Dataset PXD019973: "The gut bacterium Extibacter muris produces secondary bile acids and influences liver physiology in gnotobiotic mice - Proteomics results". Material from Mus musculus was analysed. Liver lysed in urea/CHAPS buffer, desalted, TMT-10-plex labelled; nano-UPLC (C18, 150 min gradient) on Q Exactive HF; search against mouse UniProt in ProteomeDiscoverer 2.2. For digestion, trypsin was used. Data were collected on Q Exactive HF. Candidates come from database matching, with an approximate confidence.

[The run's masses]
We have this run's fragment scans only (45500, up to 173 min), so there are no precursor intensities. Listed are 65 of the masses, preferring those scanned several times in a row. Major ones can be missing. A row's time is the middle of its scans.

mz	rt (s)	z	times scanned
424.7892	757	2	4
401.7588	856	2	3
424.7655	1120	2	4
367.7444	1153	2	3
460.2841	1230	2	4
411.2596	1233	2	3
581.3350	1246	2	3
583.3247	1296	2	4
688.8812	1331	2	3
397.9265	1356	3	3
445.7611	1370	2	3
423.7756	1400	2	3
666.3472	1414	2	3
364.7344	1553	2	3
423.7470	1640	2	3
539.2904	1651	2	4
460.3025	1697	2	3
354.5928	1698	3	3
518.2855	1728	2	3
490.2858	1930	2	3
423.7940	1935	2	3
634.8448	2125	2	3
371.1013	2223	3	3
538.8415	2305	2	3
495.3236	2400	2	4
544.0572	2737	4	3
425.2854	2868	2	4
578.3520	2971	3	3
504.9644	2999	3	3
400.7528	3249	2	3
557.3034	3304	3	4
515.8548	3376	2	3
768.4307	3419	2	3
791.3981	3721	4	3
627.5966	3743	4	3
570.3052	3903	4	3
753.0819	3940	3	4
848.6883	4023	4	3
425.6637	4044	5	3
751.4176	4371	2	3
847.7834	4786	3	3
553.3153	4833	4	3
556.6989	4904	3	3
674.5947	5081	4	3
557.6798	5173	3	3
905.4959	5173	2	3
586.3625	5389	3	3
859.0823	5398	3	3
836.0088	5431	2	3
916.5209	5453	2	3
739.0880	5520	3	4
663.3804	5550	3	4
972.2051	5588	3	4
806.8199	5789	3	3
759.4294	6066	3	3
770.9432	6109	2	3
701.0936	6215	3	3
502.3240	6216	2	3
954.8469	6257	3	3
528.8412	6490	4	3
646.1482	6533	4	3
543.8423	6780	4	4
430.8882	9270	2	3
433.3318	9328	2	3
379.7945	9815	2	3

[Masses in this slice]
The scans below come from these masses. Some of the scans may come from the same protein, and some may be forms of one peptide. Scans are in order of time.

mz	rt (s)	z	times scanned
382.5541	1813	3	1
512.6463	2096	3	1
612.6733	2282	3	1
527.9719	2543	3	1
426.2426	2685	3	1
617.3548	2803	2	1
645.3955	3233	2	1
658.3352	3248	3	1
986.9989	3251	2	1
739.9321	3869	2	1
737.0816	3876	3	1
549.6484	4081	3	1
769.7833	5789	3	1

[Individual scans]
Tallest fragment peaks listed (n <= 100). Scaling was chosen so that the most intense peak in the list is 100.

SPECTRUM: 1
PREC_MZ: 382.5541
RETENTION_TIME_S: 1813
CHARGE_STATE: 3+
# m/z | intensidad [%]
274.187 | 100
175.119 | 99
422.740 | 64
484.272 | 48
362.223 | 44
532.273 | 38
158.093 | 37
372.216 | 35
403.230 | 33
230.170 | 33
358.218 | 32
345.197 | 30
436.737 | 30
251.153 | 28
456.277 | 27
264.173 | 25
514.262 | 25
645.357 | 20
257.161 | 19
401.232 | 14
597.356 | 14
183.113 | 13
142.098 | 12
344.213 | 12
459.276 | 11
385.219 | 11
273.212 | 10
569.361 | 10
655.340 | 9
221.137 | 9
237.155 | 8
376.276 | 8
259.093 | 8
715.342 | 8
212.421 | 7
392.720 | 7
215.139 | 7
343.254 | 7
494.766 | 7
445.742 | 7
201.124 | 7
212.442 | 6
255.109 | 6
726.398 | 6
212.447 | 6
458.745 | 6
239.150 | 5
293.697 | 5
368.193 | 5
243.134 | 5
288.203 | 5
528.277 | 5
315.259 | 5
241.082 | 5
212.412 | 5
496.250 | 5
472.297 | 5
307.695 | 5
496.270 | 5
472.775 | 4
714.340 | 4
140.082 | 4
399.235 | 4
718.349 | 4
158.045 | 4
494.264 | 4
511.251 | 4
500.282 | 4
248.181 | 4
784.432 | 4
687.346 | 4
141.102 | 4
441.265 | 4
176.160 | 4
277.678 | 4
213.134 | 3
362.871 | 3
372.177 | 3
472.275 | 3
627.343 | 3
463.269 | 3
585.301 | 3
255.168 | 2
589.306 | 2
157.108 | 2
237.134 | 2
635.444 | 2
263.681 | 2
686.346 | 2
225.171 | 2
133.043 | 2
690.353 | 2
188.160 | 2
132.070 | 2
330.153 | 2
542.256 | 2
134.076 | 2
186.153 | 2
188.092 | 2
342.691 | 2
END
Assigned peaks:
175.119: y1 +R
274.187: y2 +V
403.230: y3 +E
532.273: y4 +E
645.357: y5 +L
401.232: y6²⁺ +R
345.197: b1 +[+229.1629]-D
251.153: b2²⁺ +R
307.695: b3²⁺ +L
372.216: b4²⁺ +E
436.737: b5²⁺ +E
157.108: y1-H2O
158.093: y1-NH3
257.161: y2-NH3
385.219: y3-H2O
514.262: y4-H2O
627.343: y5-H2O
784.432: y6-NH3
392.720: y6-NH3²⁺
484.272: b2-NH3
597.356: b3-NH3
726.398: b4-NH3
215.139: internal LE-CO
241.082: internal EE-H2O
243.134: internal LE
259.093: internal EE
372.177: internal LEE
399.235: internal RLE
528.277: internal RLEE
230.170: intact tag
Candidate peptides:
  [+229.1629]-DRLEEVR (99%)
Protein: Apolipoprotein E (Apoe, P08226)

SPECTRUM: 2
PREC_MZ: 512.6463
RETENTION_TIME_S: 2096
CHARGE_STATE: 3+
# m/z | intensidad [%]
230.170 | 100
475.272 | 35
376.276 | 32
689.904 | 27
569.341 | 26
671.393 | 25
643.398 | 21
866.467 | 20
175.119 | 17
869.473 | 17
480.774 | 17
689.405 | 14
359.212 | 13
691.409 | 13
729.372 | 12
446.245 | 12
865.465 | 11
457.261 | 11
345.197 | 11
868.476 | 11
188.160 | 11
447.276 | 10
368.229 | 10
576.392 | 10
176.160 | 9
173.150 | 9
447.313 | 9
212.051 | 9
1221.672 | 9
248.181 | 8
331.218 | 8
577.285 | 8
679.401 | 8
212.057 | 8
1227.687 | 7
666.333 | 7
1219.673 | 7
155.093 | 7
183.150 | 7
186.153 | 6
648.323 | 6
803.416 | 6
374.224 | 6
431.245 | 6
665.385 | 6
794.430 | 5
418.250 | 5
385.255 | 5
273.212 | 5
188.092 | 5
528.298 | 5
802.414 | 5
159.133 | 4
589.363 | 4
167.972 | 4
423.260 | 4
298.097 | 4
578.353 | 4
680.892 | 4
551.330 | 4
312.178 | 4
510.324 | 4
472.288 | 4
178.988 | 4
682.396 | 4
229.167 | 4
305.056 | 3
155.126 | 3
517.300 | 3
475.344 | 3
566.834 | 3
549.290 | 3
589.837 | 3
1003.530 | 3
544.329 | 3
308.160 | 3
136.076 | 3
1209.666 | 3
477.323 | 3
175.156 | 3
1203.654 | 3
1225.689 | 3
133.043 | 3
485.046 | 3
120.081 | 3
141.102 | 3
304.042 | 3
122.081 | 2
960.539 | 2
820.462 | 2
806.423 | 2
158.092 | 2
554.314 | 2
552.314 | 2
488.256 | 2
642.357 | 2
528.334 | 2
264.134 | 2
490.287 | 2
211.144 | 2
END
Assigned peaks:
376.276: y1 +K[+229.1629]
475.344: y2 +V
576.392: y3 +T
820.462: y5 +ED
589.363: y6²⁺ +K[+229.1629]
359.212: b1 +[+229.1629]-E
423.260: b3²⁺ +K[+229.1629]E
960.539: b4 +D
480.774: b4²⁺
331.218: a1
230.170: intact tag
Candidate peptides:
  [+229.1629]-EK[+229.1629]EDTVK[+229.1629] (90%)
Protein: Epidermal growth factor receptor substrate 15 (Eps15, P42567)
Probable second peptide in the scan: [+229.1629]-SGTPVHC[+57.0215]PSPIR (3+, m/z 512.94): y1 175.119, b2 374.224, y3 385.255, y4 472.288, b3 475.272, y5 569.341, b5 671.393, y6 729.372

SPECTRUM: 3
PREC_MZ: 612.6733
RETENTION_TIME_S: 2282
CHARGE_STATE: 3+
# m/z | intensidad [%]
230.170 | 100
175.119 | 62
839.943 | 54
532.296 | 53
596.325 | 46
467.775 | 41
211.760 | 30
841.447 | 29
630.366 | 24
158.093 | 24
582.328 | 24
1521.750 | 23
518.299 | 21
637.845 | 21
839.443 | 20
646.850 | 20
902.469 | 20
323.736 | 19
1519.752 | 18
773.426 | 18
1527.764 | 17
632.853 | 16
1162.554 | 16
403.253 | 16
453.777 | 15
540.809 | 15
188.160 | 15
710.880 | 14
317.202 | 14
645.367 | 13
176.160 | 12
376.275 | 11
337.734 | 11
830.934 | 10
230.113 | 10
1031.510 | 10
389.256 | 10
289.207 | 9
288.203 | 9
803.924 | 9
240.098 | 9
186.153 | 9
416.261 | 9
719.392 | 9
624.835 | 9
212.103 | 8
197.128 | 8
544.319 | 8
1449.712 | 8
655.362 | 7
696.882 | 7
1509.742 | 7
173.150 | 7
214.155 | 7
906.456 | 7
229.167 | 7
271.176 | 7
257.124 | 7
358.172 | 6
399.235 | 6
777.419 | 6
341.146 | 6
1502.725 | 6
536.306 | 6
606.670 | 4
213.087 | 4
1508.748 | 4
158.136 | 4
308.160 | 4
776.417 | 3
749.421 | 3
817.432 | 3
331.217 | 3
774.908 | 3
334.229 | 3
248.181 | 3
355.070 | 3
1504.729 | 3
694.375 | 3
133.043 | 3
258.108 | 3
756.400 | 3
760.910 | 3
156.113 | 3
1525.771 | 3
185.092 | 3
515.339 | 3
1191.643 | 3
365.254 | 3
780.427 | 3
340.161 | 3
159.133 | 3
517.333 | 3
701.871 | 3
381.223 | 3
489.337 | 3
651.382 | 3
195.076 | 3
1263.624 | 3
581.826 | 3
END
Assigned peaks:
175.119: y1 +R
288.203: y2 +I
416.261: y3 +Q
544.319: y4 +Q
645.367: y5 +T
773.426: y6 +Q
902.469: y7 +E
1031.510: y8 +E
1162.554: y9 +M
317.202: b1 +[+229.1629]-S
337.734: b2²⁺ +K[+229.1629]
403.253: b3²⁺ +M
467.775: b4²⁺ +E
532.296: b5²⁺ +E
1191.643: b6 +Q
596.325: b6²⁺
646.850: b7²⁺ +T
710.880: b8²⁺ +Q
774.908: b9²⁺ +Q
158.093: y1-NH3
271.176: y2-NH3
399.235: y3-NH3
756.400: y6-NH3
637.845: b7-H2O²⁺
701.871: b8-H2O²⁺
289.207: a1
606.670: precursor-H2O³⁺
340.161: internal QTQ-H2O
358.172: internal QTQ
230.170: intact tag
Candidate peptides:
  [+229.1629]-SK[+229.1629]MEEQTQQIR (99%)
Protein: Apolipoprotein E (Apoe, P08226)

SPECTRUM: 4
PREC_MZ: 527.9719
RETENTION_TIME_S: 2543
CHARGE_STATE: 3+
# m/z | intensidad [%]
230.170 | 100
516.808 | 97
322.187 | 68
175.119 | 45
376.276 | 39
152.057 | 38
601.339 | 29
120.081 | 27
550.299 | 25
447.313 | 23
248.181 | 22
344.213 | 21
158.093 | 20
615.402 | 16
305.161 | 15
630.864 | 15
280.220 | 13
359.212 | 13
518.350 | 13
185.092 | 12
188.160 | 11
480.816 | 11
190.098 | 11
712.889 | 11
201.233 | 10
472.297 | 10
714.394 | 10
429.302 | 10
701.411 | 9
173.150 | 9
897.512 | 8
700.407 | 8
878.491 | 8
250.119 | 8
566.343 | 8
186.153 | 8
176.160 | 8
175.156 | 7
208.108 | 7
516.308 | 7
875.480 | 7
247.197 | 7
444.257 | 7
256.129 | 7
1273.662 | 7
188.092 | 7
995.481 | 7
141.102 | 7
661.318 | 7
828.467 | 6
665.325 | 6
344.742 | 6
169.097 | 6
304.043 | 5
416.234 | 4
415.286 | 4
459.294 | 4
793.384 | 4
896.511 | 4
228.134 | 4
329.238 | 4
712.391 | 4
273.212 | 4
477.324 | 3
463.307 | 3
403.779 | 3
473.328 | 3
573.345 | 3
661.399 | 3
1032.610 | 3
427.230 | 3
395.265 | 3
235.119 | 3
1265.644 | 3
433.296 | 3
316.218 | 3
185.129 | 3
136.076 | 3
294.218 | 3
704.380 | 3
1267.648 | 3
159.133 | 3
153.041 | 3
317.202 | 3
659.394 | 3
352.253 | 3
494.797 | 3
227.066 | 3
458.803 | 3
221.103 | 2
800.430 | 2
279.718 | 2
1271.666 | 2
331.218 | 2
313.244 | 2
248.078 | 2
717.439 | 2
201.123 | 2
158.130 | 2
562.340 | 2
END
Assigned peaks:
175.119: y1 +R
322.187: y2 +F
550.299: y4 +VE
665.325: y5 +D
793.384: y6 +Q
995.481: y8 +TT
294.218: b1²⁺ +[+229.1629]-K[+229.1629]
344.742: b2²⁺ +T
395.265: b3²⁺ +T
459.294: b4²⁺ +Q
1032.610: b5 +D
516.808: b5²⁺
566.343: b6²⁺ +V
630.864: b7²⁺ +E
158.093: y1-NH3
305.161: y2-NH3
120.081: imm. F
230.170: intact tag
Candidate peptides:
  [+229.1629]-K[+229.1629]TTQDVEFR (99%)
Protein: Cytochrome P450 2C70 (Cyp2c70, Q91W64)

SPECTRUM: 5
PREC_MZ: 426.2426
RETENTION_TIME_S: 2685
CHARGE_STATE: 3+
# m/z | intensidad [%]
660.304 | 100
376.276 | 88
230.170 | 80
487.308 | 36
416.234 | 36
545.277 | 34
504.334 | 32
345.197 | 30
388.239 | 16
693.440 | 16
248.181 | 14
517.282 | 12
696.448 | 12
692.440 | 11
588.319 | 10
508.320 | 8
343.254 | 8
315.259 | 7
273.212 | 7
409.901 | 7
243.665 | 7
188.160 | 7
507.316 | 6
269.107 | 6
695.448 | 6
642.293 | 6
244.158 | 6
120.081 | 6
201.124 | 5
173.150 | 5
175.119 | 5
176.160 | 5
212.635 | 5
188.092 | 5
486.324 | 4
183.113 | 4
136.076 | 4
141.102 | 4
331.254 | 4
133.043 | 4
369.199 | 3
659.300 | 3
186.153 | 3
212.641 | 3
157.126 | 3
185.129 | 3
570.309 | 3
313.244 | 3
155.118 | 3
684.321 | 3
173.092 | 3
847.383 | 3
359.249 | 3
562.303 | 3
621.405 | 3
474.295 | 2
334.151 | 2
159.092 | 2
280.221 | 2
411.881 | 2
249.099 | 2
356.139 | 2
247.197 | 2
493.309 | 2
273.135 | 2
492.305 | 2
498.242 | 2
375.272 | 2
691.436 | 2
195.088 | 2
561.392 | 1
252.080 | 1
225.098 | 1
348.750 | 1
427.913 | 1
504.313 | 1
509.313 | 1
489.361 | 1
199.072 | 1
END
Assigned peaks:
376.276: y1 +K[+229.1629]
504.334: y2 +Q
345.197: b1 +[+229.1629]-D
416.234: b2 +A
545.277: b3 +E
660.304: b4 +D
359.249: y1-NH3
486.324: y2-H2O
487.308: y2-NH3
244.158: y2-NH3²⁺
642.293: b4-H2O
388.239: a2
517.282: a3
230.170: intact tag
Candidate peptides:
  [+229.1629]-DAEDLQK[+229.1629] (99%)
Protein: Apolipoprotein E (Apoe, P08226)

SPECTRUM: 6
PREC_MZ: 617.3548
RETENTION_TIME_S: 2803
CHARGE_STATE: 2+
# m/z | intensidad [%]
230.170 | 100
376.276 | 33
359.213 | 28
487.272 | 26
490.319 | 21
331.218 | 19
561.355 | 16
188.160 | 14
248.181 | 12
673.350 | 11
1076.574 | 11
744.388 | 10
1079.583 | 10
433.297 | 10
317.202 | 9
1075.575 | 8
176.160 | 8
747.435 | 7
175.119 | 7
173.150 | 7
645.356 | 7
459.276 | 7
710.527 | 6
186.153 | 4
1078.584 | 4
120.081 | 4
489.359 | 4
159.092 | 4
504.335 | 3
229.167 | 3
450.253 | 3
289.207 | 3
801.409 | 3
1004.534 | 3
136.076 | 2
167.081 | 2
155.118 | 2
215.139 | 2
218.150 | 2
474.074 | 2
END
Assigned peaks:
376.276: y1 +K[+229.1629]
433.297: y2 +G
490.319: y3 +G
561.355: y4 +A
747.435: y5 +W
359.213: b1 +[+229.1629]-E
487.272: b2 +Q
673.350: b3 +W
744.388: b4 +A
801.409: b5 +G
331.218: a1
459.276: a2
645.356: a3
159.092: imm. W
230.170: intact tag
Candidate peptides:
  [+229.1629]-EQWAGGK[+229.1629] (99%)
Protein: Steroid receptor RNA activator 1 (Sra1, Q80VJ2)

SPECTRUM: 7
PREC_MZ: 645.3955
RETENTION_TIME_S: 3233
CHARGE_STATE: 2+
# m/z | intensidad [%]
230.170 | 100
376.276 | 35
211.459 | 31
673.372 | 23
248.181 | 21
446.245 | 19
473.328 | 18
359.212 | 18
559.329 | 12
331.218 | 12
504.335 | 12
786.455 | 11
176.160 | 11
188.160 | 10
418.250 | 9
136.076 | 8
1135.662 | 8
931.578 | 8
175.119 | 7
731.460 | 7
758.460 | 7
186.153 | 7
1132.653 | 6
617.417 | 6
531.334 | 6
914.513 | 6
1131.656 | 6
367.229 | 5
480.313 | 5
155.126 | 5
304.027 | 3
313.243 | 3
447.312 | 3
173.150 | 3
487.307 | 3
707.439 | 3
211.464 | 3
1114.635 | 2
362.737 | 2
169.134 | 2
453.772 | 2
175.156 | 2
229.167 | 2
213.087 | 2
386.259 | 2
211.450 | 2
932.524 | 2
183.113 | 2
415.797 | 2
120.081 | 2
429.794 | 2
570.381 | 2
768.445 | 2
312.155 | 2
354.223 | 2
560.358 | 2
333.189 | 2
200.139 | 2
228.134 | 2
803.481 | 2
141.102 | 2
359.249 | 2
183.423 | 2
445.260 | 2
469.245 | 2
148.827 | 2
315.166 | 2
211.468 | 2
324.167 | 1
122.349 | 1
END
Assigned peaks:
376.276: y1 +K[+229.1629]
504.335: y2 +Q
617.417: y3 +L
731.460: y4 +N
931.578: y6 +SI
359.212: b1 +[+229.1629]-E
446.245: b2 +S
559.329: b3 +I
673.372: b4 +N
786.455: b5 +L
914.513: b6 +Q
359.249: y1-NH3
487.307: y2-NH3
768.445: b5-H2O
331.218: a1
418.250: a2
531.334: a3
758.460: a5
315.166: internal SIN
230.170: intact tag
Candidate peptides:
  [+229.1629]-ESINLQK[+229.1629] (99%)
Protein: Epidermal growth factor receptor substrate 15 (Eps15, P42567) (or a close relative)

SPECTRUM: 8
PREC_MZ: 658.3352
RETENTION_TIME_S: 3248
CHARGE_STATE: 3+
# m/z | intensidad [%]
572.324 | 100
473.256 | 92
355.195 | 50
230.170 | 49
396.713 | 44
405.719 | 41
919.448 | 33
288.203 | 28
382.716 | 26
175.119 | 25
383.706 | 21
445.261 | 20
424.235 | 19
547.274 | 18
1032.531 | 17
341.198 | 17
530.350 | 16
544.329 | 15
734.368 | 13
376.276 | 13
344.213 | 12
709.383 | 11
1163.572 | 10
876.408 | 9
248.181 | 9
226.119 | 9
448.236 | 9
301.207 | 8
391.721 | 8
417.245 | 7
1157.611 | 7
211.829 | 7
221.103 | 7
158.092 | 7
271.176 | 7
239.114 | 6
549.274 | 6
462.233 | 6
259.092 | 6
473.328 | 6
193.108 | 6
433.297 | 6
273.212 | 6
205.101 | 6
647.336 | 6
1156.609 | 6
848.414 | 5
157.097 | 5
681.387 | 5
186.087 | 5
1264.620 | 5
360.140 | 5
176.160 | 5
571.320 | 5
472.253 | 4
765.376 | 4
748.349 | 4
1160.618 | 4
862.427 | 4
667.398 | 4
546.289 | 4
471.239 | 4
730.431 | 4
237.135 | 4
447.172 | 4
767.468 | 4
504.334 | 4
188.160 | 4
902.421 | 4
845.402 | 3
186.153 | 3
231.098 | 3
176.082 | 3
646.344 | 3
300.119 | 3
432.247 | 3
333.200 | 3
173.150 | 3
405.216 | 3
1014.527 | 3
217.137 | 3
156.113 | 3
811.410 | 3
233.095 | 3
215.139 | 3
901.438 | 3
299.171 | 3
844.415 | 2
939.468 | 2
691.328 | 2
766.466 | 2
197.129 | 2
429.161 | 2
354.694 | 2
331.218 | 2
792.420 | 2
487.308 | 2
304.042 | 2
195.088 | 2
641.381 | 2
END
Assigned peaks:
175.119: y1 +R
288.203: y2 +I
417.245: y3 +E
546.289: y4 +E
647.336: y5 +T
734.368: y6 +S
862.427: y7 +Q
919.448: y8 +G
1032.531: y9 +L
1163.572: y10 +M
1264.620: y11 +T
344.213: b1 +[+229.1629]-N
473.256: b2 +E
572.324: b3 +V
709.383: b4 +H
355.195: b4²⁺
405.719: b5²⁺ +T
471.239: b6²⁺ +M
158.092: y1-NH3
271.176: y2-NH3
844.415: y7-H2O
845.402: y7-NH3
901.438: y8-H2O
902.421: y8-NH3
1014.527: y9-H2O
792.420: b5-H2O
396.713: b5-H2O²⁺
462.233: b6-H2O²⁺
445.261: a2
544.329: a3
681.387: a4
186.087: internal GQ
205.101: internal TM-CO
221.103: internal HT-H2O
231.098: internal TE
233.095: internal TM
237.135: internal VH
239.114: internal HT
259.092: internal EE
299.171: internal LGQ
360.140: internal TEE
447.172: internal STEE
230.170: intact tag
Candidate peptides:
  [+229.1629]-NEVHTMLGQSTEEIR (99%)
Protein: Apolipoprotein E (Apoe, P08226)
Probable second peptide in the scan: [+229.1629]-AMDVYQK[+229.1629] (2+, m/z 656.87): y1 376.276, b2 432.247, y2 504.334, b3 547.274, b4 646.344, y3 667.398, y4 766.466

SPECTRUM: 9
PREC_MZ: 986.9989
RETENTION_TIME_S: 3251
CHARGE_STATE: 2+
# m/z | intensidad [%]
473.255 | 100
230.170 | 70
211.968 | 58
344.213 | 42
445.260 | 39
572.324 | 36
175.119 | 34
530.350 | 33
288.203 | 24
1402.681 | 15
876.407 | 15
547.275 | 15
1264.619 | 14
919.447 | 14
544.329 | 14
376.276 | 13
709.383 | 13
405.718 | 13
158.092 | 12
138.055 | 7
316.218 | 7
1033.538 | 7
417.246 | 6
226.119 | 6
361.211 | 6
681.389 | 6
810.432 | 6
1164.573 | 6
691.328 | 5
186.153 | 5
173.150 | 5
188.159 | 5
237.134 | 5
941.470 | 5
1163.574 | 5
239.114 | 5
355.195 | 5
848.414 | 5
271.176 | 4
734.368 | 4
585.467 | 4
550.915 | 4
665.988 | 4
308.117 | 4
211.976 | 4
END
The same neutral mass as scan 8, at another charge and at about the same time. Shared peaks include scan 8's b4, y1, y2, y3, y6, y8, y10 and y11.
Assigned peaks:
175.119: y1 +R
288.203: y2 +I
417.246: y3 +E
734.368: y6 +STE
919.447: y8 +GQ
1163.574: y10 +ML
1264.619: y11 +T
344.213: b1 +[+229.1629]-N
473.255: b2 +E
572.324: b3 +V
709.383: b4 +H
810.432: b5 +T
941.470: b6 +M
158.092: y1-NH3
271.176: y2-NH3
316.218: a1
445.260: a2
544.329: a3
681.389: a4
237.134: internal VH
239.114: internal HT
230.170: intact tag
1164.573: y10 M+1
Candidate peptides:
  [+229.1629]-NEVHTMLGQSTEEIR (99%)
Protein: Apolipoprotein E (Apoe, P08226)

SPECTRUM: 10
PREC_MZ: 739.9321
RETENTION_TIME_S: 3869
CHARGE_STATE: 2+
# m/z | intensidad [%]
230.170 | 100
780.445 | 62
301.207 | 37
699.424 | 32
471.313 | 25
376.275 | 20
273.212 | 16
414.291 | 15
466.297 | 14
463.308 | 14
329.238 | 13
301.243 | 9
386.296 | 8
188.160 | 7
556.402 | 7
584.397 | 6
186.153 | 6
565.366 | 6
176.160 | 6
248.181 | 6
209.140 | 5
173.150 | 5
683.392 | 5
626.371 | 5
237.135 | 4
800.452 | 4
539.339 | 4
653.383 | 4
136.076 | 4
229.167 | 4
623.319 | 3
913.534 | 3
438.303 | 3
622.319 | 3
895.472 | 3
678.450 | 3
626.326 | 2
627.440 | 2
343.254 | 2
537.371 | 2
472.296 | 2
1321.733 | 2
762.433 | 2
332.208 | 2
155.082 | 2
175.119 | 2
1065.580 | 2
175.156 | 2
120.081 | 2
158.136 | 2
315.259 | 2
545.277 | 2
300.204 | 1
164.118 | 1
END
Assigned peaks:
376.275: y1 +K[+229.1629]
463.308: y2 +S
626.371: y3 +Y
683.392: y4 +G
780.445: y5 +P
895.472: y6 +D
1065.580: y8 +GI
301.207: b1 +[+229.1629]-A
414.291: b2 +I
471.313: b3 +G
584.397: b4 +I
699.424: b5 +D
762.433: y5-H2O
273.212: a1
386.296: a2
556.402: a4
155.082: internal PG
136.076: imm. Y
230.170: intact tag
Candidate peptides:
  [+229.1629]-AIGIDPGYSK[+229.1629] (99%)
Protein: Small glutamine-rich tetratricopeptide repeat-containing protein alpha (Sgta, Q8BJU0)
Probable second peptide in the scan: [+229.1629]-VHVIFNYK[+229.1629] (2+, m/z 739.45): b2 466.297, y2 539.339, b3 565.366, y3 653.383, b4 678.450, y4 800.452, y5 913.534

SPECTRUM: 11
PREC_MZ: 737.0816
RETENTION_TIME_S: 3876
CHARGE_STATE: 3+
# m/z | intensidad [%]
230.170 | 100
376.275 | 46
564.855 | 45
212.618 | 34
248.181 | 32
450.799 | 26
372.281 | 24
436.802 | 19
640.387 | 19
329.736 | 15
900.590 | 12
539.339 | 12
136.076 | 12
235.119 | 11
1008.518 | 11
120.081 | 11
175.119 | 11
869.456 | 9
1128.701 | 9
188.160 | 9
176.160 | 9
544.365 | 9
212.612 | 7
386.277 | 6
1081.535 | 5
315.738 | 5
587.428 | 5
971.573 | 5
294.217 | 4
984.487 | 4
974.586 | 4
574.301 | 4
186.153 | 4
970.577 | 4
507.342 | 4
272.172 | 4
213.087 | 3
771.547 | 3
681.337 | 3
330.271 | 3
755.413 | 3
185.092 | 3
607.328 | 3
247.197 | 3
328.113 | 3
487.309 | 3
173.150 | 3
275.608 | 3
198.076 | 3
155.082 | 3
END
Assigned peaks:
376.275: y1 +K[+229.1629]
539.339: y2 +Y
640.387: y3 +T
755.413: y4 +D
869.456: y5 +N
984.487: y6 +D
1081.535: y7 +P
587.428: b1 +[+229.1629]-K[+229.1629]
294.217: b1²⁺
329.736: b2²⁺ +A
771.547: b3 +L
386.277: b3²⁺
900.590: b4 +E
450.799: b4²⁺
507.342: b5²⁺ +L
1128.701: b6 +D
564.855: b6²⁺
185.092: internal DP-CO
213.087: internal DP
328.113: internal DPD
136.076: imm. Y
230.170: intact tag
Candidate peptides:
  [+229.1629]-K[+229.1629]ALELDPDNDTYK[+229.1629] (99%)
Protein: Small glutamine-rich tetratricopeptide repeat-containing protein alpha (Sgta, Q8BJU0)

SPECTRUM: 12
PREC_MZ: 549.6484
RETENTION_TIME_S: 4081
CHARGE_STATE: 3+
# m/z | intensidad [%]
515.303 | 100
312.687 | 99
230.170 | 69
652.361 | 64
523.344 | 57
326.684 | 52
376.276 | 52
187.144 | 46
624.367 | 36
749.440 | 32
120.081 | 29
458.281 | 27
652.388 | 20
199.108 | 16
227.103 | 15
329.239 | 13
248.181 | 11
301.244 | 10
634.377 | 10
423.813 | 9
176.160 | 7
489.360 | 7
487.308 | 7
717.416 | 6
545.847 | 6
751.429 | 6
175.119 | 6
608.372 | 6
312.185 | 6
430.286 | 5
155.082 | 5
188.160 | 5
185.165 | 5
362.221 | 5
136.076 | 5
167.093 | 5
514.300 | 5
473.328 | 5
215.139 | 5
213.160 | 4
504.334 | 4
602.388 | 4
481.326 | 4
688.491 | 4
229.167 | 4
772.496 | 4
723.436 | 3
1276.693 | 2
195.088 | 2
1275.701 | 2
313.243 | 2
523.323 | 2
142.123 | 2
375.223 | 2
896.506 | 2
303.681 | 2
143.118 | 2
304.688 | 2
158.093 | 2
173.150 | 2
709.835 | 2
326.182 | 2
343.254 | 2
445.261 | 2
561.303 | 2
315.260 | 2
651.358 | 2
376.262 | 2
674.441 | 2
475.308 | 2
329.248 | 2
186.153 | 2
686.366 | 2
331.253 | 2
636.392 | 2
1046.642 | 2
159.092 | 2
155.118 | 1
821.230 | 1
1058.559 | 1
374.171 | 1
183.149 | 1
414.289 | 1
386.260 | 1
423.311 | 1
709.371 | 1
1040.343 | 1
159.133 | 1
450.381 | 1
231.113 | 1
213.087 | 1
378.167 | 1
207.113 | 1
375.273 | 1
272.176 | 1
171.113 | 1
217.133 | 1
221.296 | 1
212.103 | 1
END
Assigned peaks:
376.276: y1 +K[+229.1629]
523.344: y2 +F
652.388: y3 +E
749.440: y4 +P
375.223: y4²⁺
896.506: y5 +F
329.239: b1 +[+229.1629]-V
458.281: b2 +E
515.303: b3 +G
652.361: b4 +H
326.684: b4²⁺
751.429: b5 +V
634.377: y3-H2O
301.244: a1
430.286: a2
487.308: a3
624.367: a4
723.436: a5
167.093: internal GH-CO
195.088: internal GH
199.108: internal PE-CO
227.103: internal PE
374.171: internal FPE
120.081: imm. F
230.170: intact tag
Candidate peptides:
  [+229.1629]-VEGHVFPEFK[+229.1629] (99%)
Protein: Hepatocyte growth factor-regulated tyrosine kinase substrate (Hgs, Q99LI8)

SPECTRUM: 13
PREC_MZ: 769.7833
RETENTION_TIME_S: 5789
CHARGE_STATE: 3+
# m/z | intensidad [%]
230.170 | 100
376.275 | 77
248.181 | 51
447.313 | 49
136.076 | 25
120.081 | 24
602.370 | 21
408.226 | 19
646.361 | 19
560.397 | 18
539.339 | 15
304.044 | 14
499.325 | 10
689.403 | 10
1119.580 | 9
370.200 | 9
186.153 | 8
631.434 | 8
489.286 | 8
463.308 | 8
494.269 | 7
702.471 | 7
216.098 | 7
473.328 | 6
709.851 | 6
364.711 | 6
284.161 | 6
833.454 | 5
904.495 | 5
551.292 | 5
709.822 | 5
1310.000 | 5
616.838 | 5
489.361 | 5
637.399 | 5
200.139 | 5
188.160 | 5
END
Assigned peaks:
376.275: y1 +K[+229.1629]
447.313: y2 +A
560.397: y3 +L
631.434: y4 +A
702.471: y5 +A
489.286: b3 +[+229.1629]-SAT
602.370: b4 +I
689.403: b5 +S
833.454: b7 +GS
904.495: b8 +A
1119.580: b10 +TN
216.098: internal GSA
230.170: intact tag
Candidate peptides:
  [+229.1629]-SATISGSATNLASLTAALAK[+229.1629] isolated at M+1 (99%)
Protein: Kinesin family member 13B (Kif13b, A0A286YCV9)

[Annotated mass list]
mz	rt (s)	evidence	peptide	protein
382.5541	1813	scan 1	[+229.1629]-DRLEEVR	Apoe
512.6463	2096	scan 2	[+229.1629]-EK[+229.1629]EDTVK[+229.1629]	Eps15
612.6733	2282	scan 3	[+229.1629]-SK[+229.1629]MEEQTQQIR	Apoe
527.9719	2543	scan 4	[+229.1629]-K[+229.1629]TTQDVEFR	Cyp2c70
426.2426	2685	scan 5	[+229.1629]-DAEDLQK[+229.1629]	Apoe
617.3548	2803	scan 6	[+229.1629]-EQWAGGK[+229.1629]	Sra1
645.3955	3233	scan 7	[+229.1629]-ESINLQK[+229.1629]	Eps15 (or a close relative)
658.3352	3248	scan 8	[+229.1629]-NEVHTMLGQSTEEIR	Apoe
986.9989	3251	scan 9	[+229.1629]-NEVHTMLGQSTEEIR	Apoe
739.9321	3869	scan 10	[+229.1629]-AIGIDPGYSK[+229.1629]	Sgta
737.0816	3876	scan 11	[+229.1629]-K[+229.1629]ALELDPDNDTYK[+229.1629]	Sgta
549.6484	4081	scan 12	[+229.1629]-VEGHVFPEFK[+229.1629]	Hgs
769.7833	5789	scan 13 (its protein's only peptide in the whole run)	[+229.1629]-SATISGSATNLASLTAALAK[+229.1629] isolated at M+1	Kif13b (rests on one peptide)

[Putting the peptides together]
- Scans 1, 3, 5, 8 and 9: 4 peptides of Apolipoprotein E (Apoe, P08226). These scans cover residues 130-144, 161-167, 237-243 and 251-261 of its 311 residues.
- Scans 2 and 7: 2 peptides of Epidermal growth factor receptor substrate 15 (Eps15, P42567). These scans cover residues 358-364 and 380-386 of its 897 residues. 1 of the peptides could also come from a close relative.
- Scans 10 and 11: 2 peptides of Small glutamine-rich tetratricopeptide repeat-containing protein alpha (Sgta, Q8BJU0). These scans cover residues 152-161 and 185-197 of its 315 residues.